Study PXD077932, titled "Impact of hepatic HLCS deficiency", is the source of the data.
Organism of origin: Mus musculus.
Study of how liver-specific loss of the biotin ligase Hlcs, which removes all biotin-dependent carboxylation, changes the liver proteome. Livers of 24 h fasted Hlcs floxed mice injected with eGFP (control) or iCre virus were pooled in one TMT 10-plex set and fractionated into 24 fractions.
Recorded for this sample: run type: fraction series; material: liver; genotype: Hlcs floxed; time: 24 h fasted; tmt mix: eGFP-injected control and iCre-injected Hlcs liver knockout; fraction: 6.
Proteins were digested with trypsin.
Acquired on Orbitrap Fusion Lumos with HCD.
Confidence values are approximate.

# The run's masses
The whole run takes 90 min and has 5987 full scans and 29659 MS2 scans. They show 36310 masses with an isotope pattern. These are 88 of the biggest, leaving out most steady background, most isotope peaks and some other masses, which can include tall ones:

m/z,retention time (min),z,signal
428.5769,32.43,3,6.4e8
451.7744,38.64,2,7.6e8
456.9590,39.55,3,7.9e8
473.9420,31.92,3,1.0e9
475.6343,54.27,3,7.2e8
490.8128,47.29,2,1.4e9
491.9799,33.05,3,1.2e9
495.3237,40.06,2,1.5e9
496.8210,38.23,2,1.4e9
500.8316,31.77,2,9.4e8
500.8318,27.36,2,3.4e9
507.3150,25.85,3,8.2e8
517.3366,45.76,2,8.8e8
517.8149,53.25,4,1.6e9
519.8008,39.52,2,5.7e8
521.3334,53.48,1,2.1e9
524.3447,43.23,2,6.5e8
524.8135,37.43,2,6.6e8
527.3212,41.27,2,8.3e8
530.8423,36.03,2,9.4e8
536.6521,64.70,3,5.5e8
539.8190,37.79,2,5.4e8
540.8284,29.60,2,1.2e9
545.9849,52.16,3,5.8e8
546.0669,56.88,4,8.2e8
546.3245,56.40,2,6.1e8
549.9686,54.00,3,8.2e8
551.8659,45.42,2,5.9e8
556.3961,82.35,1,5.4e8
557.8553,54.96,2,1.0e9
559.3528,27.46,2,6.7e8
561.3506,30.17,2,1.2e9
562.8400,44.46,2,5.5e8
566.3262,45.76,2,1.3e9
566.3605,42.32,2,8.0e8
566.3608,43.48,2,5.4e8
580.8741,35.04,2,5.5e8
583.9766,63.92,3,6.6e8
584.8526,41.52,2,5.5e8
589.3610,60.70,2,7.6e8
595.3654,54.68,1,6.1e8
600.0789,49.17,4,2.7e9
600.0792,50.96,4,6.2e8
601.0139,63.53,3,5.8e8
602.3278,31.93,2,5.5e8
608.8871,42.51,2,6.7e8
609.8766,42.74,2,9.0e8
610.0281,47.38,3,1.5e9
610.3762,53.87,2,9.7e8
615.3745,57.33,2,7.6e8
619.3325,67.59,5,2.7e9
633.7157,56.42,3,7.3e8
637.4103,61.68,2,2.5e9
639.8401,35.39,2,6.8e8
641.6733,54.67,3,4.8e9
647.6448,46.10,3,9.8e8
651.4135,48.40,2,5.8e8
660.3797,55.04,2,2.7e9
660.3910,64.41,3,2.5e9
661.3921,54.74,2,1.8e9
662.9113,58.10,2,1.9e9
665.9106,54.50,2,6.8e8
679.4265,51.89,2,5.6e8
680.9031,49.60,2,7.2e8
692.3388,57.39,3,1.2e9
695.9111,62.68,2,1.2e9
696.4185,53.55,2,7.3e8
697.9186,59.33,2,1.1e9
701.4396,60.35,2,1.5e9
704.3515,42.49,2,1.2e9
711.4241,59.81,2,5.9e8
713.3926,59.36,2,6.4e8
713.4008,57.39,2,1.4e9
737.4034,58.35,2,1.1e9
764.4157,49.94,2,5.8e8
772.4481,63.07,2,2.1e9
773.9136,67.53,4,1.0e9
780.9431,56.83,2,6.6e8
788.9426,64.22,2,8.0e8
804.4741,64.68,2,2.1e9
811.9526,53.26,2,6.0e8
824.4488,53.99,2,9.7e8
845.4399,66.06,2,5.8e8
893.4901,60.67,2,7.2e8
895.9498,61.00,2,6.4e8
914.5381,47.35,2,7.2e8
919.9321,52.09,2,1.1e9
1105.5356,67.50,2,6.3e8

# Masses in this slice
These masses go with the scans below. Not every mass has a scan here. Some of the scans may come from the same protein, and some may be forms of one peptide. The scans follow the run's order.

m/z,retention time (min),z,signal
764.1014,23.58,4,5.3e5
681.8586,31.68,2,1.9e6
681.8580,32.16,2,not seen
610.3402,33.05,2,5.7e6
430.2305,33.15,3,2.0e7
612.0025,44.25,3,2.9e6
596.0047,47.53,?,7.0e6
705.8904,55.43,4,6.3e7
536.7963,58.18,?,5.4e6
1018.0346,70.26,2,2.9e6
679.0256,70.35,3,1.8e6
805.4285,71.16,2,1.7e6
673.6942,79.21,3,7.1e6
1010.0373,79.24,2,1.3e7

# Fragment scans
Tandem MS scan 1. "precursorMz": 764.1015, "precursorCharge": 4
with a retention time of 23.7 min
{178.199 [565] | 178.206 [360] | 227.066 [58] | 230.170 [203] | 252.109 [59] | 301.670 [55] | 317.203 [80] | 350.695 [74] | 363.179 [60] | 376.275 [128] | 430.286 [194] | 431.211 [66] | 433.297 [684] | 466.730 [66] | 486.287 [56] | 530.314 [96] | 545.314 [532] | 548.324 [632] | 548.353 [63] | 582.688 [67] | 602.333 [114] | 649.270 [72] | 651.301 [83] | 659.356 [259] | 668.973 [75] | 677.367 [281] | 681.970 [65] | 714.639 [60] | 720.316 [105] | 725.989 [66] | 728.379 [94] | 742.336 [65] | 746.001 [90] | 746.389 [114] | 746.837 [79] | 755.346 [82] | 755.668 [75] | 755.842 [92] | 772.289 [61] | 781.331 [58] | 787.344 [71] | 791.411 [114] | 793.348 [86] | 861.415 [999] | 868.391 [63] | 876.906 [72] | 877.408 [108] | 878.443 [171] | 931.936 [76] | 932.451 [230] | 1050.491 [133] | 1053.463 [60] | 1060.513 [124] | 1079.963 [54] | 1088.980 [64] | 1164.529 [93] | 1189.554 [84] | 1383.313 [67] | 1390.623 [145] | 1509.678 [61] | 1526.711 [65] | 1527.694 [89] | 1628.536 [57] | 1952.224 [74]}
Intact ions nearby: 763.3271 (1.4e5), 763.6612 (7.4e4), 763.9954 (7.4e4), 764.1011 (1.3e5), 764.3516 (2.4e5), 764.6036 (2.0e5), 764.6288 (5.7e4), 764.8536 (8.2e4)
Annotation:
376.275	y1
433.297	y2
548.324	y3
677.367	y4
791.411	y5
878.443	y6
1050.491	y8
1164.529	y9
651.301	y10(2+)
1526.711	y12
317.203	b1
430.286	b2
545.314	b3
602.333	b4
659.356	b5
746.389	b6
861.415	b7
932.451	b8
1060.513	b9
1189.554	b10
1390.623	b12
1527.694	b13
876.906	b15(2+)
725.989	b19(3+)
530.314	y3-H2O
431.211	y6-NH3(2+)
728.379	b6-H2O
1509.678	b13-H2O
755.346	b13-H2O(2+)
755.842	b13-NH3(2+)
868.391	b15-NH3(2+)
1079.963	b19-NH3(2+)
252.109	internal NH
363.179	internal HPQ
649.270	internal PQHNGD
230.170	whole tag
877.408	b15(2+) isotope
Possible identities:
1) (tmt)-SLN(deam)GGSDAQESNHPQHNGDSNEDGK(tmt) - 99%
Source protein: PC4 and SFRS1-interacting protein (Psip1, Q99JF8)

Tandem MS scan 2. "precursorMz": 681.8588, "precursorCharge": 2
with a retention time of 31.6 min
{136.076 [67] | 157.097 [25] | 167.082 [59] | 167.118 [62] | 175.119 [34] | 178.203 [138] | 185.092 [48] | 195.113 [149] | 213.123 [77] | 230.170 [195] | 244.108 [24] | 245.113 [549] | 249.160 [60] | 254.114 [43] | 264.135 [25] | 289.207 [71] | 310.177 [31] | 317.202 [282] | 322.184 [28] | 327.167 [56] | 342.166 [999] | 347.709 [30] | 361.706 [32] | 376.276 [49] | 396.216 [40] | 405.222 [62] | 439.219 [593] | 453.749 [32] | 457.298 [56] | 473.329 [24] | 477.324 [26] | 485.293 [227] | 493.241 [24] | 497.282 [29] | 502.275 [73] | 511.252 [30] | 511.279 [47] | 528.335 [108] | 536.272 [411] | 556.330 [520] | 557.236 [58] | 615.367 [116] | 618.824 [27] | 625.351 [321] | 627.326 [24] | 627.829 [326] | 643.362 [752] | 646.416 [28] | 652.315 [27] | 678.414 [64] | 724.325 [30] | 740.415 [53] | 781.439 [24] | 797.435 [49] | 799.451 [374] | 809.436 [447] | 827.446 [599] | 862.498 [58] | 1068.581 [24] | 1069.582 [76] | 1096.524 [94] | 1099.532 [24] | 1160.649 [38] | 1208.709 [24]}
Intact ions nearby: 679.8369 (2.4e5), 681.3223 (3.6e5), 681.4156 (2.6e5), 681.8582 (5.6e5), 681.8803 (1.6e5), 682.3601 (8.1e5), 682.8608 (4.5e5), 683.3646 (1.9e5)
Annotation:
245.113	y2
342.166	y3
439.219	y4
536.272	y5
317.202	b1
485.293	b3
556.330	b4
643.362	b5
740.415	b6
827.446	b7
625.351	b5-H2O
809.436	b7-H2O
289.207	a1
457.298	a3
528.335	a4
615.367	a5
799.451	a7
157.097	internal SP-CO
167.082	internal SP-H2O
167.118	internal PP-CO
185.092	internal SP
195.113	internal PP
327.167	internal PAAS
511.252	internal PAASPS
230.170	whole tag
Possible identities:
1) (tmt)-SPAASPSPPPPE - 99%
Source protein: Phosphatidylcholine-sterol acyltransferase (Lcat, P16301)

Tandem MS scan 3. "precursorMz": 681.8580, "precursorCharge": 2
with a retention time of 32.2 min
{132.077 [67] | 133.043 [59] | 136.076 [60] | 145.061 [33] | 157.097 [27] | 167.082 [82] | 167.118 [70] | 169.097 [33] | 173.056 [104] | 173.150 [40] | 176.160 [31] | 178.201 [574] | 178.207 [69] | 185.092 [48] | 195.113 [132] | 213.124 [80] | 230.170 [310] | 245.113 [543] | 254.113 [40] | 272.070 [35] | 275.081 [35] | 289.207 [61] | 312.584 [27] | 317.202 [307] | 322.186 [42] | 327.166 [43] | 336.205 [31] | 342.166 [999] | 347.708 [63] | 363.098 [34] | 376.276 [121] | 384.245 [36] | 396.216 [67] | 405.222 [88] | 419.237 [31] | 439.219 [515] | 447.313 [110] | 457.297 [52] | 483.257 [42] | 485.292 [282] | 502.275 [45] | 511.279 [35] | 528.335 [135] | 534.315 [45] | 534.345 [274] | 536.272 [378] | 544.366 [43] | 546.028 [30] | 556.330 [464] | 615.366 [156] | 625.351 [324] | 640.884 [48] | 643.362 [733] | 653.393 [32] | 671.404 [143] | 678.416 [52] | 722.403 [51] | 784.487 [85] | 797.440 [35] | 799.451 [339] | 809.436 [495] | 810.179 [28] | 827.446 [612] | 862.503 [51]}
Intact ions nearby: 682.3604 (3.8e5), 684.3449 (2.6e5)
The same precursor as scan 2. Shared peaks include that scan's b3, b4, b5, b7, y2, y3, y4 and y5.
Annotation:
245.113	y2
342.166	y3
439.219	y4
536.272	y5
317.202	b1
485.292	b3
556.330	b4
643.362	b5
827.446	b7
625.351	b5-H2O
722.403	b6-H2O
809.436	b7-H2O
289.207	a1
457.297	a3
528.335	a4
615.366	a5
799.451	a7
157.097	internal SP-CO
167.082	internal SP-H2O
167.118	internal PP-CO
169.097	internal PA
185.092	internal SP
195.113	internal PP
327.166	internal PAAS
230.170	whole tag
Possible identities:
1) (tmt)-SPAASPSPPPPE - 99%
Source protein: Phosphatidylcholine-sterol acyltransferase (Lcat, P16301)

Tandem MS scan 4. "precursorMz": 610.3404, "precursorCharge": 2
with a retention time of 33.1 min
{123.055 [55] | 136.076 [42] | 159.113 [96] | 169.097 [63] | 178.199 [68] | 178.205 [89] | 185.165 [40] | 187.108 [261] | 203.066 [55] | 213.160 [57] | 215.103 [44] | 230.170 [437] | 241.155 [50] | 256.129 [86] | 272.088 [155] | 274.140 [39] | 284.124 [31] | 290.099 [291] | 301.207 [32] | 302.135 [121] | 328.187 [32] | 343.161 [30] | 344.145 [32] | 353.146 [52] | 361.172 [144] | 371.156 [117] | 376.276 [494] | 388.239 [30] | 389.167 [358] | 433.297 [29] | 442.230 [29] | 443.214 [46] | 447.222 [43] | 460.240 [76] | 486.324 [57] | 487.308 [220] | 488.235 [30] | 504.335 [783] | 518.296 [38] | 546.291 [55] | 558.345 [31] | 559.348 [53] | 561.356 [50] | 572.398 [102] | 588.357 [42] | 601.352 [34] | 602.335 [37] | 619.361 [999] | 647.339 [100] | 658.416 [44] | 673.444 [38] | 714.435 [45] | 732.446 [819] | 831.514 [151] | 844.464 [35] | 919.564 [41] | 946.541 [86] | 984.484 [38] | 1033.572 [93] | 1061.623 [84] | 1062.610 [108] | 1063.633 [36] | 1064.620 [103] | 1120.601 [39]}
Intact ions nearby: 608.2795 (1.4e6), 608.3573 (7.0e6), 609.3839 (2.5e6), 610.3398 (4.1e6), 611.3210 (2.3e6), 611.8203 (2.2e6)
Annotation:
376.276	y1
504.335	y2
619.361	y3
732.446	y4
831.514	y5
946.541	y6
1033.572	y7
1120.601	y8
187.108	b2
274.140	b3
389.167	b4
488.235	b5
486.324	y2-H2O
487.308	y2-NH3
601.352	y3-H2O
602.335	y3-NH3
714.435	y4-H2O
169.097	b2-H2O
256.129	b3-H2O
371.156	b4-H2O
159.113	a2
361.172	a4
460.240	a5
185.165	internal VI-CO
203.066	internal SD
213.160	internal VI
215.103	internal DV
272.088	internal SSD-H2O
284.124	internal SDV-H2O
290.099	internal SSD
302.135	internal SDV
328.187	internal DVI
443.214	internal DVID
230.170	whole tag
Possible identities:
1) VSSDVIDQK(tmt) - 99%
Source protein: Eukaryotic translation initiation factor 3 subunit L (Eif3l, Q8QZY1)

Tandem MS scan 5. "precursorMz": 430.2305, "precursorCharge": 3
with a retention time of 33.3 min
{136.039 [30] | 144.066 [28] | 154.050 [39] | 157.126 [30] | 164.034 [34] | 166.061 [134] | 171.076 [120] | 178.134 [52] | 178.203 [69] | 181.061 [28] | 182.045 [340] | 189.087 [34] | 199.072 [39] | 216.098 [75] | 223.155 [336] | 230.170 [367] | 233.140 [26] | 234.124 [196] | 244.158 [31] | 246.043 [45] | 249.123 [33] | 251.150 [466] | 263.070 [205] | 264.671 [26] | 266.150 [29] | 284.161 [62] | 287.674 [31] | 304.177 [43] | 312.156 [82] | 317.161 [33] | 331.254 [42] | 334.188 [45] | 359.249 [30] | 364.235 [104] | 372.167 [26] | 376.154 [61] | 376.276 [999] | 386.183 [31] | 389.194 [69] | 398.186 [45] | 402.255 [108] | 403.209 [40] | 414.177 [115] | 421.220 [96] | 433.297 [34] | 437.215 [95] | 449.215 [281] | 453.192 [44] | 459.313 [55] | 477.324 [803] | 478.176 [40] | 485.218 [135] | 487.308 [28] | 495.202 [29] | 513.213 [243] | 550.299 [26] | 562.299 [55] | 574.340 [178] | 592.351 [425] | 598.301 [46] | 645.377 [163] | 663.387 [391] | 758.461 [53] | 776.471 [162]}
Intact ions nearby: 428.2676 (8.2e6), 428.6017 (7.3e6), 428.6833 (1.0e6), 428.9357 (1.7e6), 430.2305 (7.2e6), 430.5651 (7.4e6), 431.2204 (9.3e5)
Annotation:
376.276	y1
477.324	y2
592.351	y3
663.387	y4
776.471	y5
263.070	b2
376.154	b3
513.213	b4
359.249	y1-NH3
459.313	y2-H2O
574.340	y3-H2O
287.674	y3-H2O(2+)
645.377	y4-H2O
758.461	y5-H2O
199.072	b2-CH4SO
312.156	b3-CH4SO
449.215	b4-CH4SO
495.202	b4-H2O
562.299	b5-CH4SO
485.218	a4
223.155	internal IH-CO
251.150	internal IH
364.235	internal IHI
398.186	internal M(ox)IH
437.215	internal HIAD
230.170	whole tag
Possible identities:
1) DM(ox)IHIADTK(tmt) - 99%
Source protein: Eukaryotic translation initiation factor 3 subunit L (Eif3l, Q8QZY1)

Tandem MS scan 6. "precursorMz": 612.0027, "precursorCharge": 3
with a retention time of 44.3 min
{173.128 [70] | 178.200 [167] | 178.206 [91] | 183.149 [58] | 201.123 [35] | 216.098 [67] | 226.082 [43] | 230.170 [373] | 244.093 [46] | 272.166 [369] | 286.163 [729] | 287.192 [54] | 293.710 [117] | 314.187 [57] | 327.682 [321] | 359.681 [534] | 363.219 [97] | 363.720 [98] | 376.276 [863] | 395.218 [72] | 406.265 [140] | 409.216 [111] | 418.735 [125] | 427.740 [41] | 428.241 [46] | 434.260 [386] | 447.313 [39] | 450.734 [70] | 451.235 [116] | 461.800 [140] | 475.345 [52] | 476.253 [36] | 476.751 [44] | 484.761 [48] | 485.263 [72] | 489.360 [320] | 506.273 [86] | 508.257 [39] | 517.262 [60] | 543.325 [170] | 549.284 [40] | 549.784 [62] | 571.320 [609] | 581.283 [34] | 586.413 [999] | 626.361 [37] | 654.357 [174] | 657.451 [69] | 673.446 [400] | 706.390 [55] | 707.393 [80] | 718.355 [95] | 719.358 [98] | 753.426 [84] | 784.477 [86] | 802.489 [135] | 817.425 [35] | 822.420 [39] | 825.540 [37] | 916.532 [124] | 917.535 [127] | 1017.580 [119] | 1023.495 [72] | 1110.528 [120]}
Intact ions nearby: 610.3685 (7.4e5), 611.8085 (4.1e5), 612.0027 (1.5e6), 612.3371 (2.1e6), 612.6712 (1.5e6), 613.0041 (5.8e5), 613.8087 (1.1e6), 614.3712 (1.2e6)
Annotation:
376.276	y1
489.360	y2
586.413	y3
293.710	y3(2+)
673.446	y4
802.489	y5
916.532	y6
1017.580	y7
287.192	b1
434.260	b2
571.320	b3
286.163	b3(2+)
718.355	b4
359.681	b4(2+)
817.425	b5
409.216	b5(2+)
581.283	b8(2+)
784.477	y5-H2O
654.357	b4-CH4SO
753.426	b5-CH4SO
450.734	b6-H2O(2+)
406.265	a2
543.325	a3
173.128	internal VT-CO
201.123	internal VT
216.098	internal TN
226.082	internal NE-H2O
244.093	internal NE
230.170	whole tag
917.535	y6 isotope
Possible identities:
1) (tmt)-GFHM(ox)VTNESPLK(tmt) - 99%
Source protein: Ubiquitin-protein ligase E3A (Ube3a, O08759)

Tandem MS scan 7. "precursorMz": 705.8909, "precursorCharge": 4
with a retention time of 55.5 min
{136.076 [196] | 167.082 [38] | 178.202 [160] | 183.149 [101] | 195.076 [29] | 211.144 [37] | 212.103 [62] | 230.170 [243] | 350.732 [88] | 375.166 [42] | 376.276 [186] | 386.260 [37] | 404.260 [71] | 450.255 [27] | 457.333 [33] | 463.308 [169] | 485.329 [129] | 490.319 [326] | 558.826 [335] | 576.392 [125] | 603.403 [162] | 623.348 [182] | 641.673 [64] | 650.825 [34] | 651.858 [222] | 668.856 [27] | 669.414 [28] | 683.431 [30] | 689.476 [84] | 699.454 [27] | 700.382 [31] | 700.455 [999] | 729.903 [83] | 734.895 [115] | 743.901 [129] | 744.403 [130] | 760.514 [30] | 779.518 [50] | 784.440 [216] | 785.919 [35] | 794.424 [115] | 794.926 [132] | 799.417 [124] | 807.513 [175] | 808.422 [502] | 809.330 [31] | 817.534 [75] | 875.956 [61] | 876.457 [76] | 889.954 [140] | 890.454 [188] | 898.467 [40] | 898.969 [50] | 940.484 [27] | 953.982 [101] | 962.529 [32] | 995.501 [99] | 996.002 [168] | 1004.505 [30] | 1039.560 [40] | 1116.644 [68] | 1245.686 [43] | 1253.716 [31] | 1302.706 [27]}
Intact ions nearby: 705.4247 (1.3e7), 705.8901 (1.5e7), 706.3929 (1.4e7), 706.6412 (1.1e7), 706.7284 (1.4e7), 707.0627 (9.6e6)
Annotation:
376.276	y1
490.319	y2
603.403	y3
700.455	y4
350.732	y4(2+)
450.255	b2
807.513	b3
404.260	b3(2+)
1116.644	b6
558.826	b6(2+)
1245.686	b7
623.348	b7(2+)
1302.706	b8
651.858	b8(2+)
700.382	b9(2+)
743.901	b10(2+)
808.422	b11(2+)
889.954	b12(2+)
953.982	b13(2+)
1004.505	b14(2+)
683.431	y4-NH3
734.895	b10-H2O(2+)
799.417	b11-H2O(2+)
995.501	b14-H2O(2+)
996.002	b14-NH3(2+)
779.518	a3
183.149	internal IP-CO
211.144	internal IP
136.076	Y immonium
230.170	whole tag
744.403	b10(2+) isotope
890.454	b12(2+) isotope
Possible identities:
1) (tmt)-GYK(tmt)PPDEGPSEYQTIPLNK(tmt) - 99%
Source protein: COP9 signalosome complex subunit 5 (Cops5, O35864)
Probable co-eluting peptide: (tmt)-VGVPSDPSANM(ox)GALISK(tmt)/3 at m/z 706.39, with b2 386.260, y2 463.308, b3 485.329, y3 576.392, b5 669.414, y4 689.476, y5 760.514, b6 784.440, y6 817.534, b9 1039.560

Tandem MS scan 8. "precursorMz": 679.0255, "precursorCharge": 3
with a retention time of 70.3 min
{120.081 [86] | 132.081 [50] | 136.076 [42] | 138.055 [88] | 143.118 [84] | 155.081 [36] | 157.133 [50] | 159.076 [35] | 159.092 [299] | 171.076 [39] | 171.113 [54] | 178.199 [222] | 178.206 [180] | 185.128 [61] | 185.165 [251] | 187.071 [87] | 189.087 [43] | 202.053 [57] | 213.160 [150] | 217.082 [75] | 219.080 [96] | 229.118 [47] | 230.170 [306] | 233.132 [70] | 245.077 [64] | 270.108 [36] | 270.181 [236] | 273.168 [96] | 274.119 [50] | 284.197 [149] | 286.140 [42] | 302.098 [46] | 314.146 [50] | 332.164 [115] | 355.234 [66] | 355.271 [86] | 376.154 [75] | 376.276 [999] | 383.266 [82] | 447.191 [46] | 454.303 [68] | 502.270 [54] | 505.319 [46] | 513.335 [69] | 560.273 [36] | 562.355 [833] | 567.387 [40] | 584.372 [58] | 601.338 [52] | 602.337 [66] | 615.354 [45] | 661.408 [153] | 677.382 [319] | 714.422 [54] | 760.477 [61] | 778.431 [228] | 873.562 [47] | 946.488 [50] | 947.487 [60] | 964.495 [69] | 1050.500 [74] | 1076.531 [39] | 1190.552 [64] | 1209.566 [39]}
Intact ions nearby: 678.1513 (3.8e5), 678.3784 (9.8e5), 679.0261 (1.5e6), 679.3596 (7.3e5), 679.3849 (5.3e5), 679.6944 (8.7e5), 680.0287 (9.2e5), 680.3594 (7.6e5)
Annotation:
376.276	y1
562.355	y2
677.382	y3
778.431	y4
964.495	y6
213.160	b2
270.181	b3
383.266	b4
567.387	b6
714.422	b7
273.168	y2-NH3(2+)
946.488	y6-H2O
1190.552	y8-H2O
185.165	a2
355.271	a4
143.118	internal LG-CO
157.133	internal LA-CO
159.076	internal EG-CO
171.113	internal LG
185.128	internal LA
187.071	internal EG
189.087	internal TD-CO
217.082	internal TD
219.080	internal AM(ox)
229.118	internal ID
245.077	internal DE
284.197	internal LGI
302.098	internal DEG
332.164	internal LAM(ox)
355.234	internal GILA
376.154	internal M(ox)ID
447.191	internal AM(ox)ID
159.092	W immonium
230.170	whole tag
Possible identities:
1) VLGILAM(ox)IDEGETDWK(tmt) - 99%
Source protein: Inorganic pyrophosphatase (Ppa1, Q9D819)

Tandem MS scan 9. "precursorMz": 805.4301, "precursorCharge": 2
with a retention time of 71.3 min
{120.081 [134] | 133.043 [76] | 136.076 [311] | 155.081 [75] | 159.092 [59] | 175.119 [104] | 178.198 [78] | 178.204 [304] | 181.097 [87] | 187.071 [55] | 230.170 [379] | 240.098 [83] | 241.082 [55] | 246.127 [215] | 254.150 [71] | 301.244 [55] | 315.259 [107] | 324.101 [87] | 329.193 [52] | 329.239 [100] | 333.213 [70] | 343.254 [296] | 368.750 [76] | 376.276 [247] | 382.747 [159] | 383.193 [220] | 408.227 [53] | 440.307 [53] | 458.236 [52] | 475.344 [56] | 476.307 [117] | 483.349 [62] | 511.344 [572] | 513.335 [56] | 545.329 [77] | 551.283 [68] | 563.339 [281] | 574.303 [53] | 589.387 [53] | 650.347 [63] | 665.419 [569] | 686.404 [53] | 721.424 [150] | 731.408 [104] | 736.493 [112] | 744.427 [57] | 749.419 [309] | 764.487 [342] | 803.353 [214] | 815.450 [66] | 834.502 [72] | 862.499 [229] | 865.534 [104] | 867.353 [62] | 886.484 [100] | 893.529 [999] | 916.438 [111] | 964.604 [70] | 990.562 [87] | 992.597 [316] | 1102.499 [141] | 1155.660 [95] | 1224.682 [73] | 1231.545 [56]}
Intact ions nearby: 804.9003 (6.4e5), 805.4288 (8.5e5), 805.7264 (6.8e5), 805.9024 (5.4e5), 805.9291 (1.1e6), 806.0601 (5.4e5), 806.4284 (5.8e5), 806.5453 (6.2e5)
Annotation:
343.254	b1
440.307	b2
511.344	b3
665.419	b5
764.487	b6
893.529	b7
992.597	b8
1155.660	b9
315.259	a1
483.349	a3
736.493	a6
865.534	a7
964.604	a8
254.150	internal PGV
383.193	internal PGVE
551.283	internal PAPGVE
133.043	C(cam) immonium
136.076	Y immonium
230.170	whole tag
Possible identities:
1) (tmt)-LPAPGVEVYC(cam)LY - 99%
Source protein: Phosphatidylcholine-sterol acyltransferase (Lcat, P16301)

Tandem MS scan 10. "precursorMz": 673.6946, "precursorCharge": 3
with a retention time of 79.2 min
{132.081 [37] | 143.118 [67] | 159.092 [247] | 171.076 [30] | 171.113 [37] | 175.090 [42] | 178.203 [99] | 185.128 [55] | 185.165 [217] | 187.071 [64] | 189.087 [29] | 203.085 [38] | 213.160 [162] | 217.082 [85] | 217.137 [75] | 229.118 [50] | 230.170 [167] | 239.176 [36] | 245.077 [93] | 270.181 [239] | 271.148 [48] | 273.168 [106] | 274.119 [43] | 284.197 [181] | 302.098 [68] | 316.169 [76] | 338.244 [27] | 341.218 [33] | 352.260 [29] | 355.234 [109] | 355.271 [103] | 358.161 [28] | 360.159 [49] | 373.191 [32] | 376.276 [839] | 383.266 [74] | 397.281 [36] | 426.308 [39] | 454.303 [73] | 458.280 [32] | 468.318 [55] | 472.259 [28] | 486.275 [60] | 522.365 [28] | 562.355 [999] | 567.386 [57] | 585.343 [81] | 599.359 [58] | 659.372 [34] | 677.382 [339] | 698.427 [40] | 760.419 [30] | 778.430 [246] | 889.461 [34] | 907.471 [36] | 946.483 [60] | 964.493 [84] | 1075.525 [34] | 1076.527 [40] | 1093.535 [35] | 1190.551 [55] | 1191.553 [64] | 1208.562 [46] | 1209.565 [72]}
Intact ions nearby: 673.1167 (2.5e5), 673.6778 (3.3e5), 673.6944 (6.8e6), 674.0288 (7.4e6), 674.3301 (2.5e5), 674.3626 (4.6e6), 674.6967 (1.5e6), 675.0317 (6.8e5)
Relative to scan 8, this peptide measures about 15.99 Da lighter. The peaks in common include scan 8's b3, b4, b6, y1, y2, y3, y4 and y6. Moved by the same mass: that scan's b7 to 698.427.
Annotation:
376.276	y1
562.355	y2
677.382	y3
778.430	y4
907.471	y5
964.493	y6
1093.535	y7
1208.562	y8
213.160	b2
270.181	b3
383.266	b4
567.386	b6
698.427	b7
273.168	y2-NH3(2+)
659.372	y3-H2O
760.419	y4-H2O
889.461	y5-H2O
946.483	y6-H2O
1075.525	y7-H2O
1190.551	y8-H2O
185.165	a2
355.271	a4
143.118	internal LG-CO
171.113	internal LG
175.090	internal AM-CO
185.128	internal LA
187.071	internal EG
189.087	internal TD-CO
203.085	internal AM
217.082	internal TD
229.118	internal ID
245.077	internal DE
284.197	internal LGI
302.098	internal DEG
316.169	internal LAM
355.234	internal GILA
358.161	internal IDE
360.159	internal MID
397.281	internal LGIL
159.092	W immonium
230.170	whole tag
1076.527	y7-H2O isotope
1191.553	y8-H2O isotope
Possible identities:
1) VLGILAMIDEGETDWK(tmt) - 99%
Source protein: Inorganic pyrophosphatase (Ppa1, Q9D819)

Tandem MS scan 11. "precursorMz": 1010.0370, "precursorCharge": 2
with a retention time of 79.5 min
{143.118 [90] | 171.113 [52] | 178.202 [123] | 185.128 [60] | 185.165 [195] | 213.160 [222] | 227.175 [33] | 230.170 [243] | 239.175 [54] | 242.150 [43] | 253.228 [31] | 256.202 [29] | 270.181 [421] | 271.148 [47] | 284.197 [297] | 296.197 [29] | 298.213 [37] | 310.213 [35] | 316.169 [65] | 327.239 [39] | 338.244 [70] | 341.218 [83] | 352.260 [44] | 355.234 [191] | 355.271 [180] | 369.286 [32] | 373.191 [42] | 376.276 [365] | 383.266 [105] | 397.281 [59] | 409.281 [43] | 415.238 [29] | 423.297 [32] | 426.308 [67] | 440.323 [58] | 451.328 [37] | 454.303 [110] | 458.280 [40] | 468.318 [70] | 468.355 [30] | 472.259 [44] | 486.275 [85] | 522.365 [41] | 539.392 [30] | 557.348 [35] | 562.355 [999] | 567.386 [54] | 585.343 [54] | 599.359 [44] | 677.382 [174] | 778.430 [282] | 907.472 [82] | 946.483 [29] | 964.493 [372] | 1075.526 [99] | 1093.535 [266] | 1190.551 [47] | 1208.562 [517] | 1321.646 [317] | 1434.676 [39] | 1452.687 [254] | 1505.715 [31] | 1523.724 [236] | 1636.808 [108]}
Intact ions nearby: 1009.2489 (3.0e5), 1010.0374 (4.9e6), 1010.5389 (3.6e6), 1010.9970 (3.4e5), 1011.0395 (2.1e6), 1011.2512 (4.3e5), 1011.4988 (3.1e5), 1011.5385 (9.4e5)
The same neutral mass as scan 10, at another charge and at about the same time. The peaks in common include that scan's y1, y2, y3, y4, y5, y6, y7 and y8.
Annotation:
376.276	y1
562.355	y2
677.382	y3
778.430	y4
907.472	y5
964.493	y6
1093.535	y7
1208.562	y8
1321.646	y9
1452.687	y10
1523.724	y11
1636.808	y12
213.160	b2
270.181	b3
383.266	b4
567.386	b6
946.483	y6-H2O
1075.526	y7-H2O
1190.551	y8-H2O
1434.676	y10-H2O
1505.715	y11-H2O
185.165	a2
355.271	a4
539.392	a6
143.118	internal LG-CO
171.113	internal LG
185.128	internal LA
227.175	internal IL
284.197	internal LGI
298.213	internal ILA
316.169	internal LAM
355.234	internal GILA
397.281	internal LGIL
230.170	whole tag
Possible identities:
1) VLGILAMIDEGETDWK(tmt) - 99%
Source protein: Inorganic pyrophosphatase (Ppa1, Q9D819)

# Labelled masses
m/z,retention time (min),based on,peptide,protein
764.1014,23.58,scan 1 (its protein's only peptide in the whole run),(tmt)-SLN(deam)GGSDAQESNHPQHNGDSNEDGK(tmt),Psip1 (rests on one peptide)
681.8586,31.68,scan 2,(tmt)-SPAASPSPPPPE,Lcat
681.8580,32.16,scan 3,(tmt)-SPAASPSPPPPE,Lcat
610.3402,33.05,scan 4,VSSDVIDQK(tmt),Eif3l
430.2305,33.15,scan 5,DM(ox)IHIADTK(tmt),Eif3l
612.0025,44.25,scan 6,(tmt)-GFHM(ox)VTNESPLK(tmt),Ube3a
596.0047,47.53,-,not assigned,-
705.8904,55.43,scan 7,(tmt)-GYK(tmt)PPDEGPSEYQTIPLNK(tmt),Cops5
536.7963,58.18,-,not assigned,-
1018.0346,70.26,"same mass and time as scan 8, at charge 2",VLGILAM(ox)IDEGETDWK(tmt),Ppa1
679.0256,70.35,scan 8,VLGILAM(ox)IDEGETDWK(tmt),Ppa1
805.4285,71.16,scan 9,(tmt)-LPAPGVEVYC(cam)LY,Lcat
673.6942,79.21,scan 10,VLGILAMIDEGETDWK(tmt),Ppa1
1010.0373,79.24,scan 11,VLGILAMIDEGETDWK(tmt),Ppa1

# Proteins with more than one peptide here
- Scans 2, 3 and 9: 2 peptides of Phosphatidylcholine-sterol acyltransferase (Lcat, P16301). These scans cover residues 328-339 and 427-438 of its 438 residues.
- Scans 4 and 5: 2 peptides of Eukaryotic translation initiation factor 3 subunit L (Eif3l, Q8QZY1). These scans cover residues 79-87 and 526-534 of its 564 residues.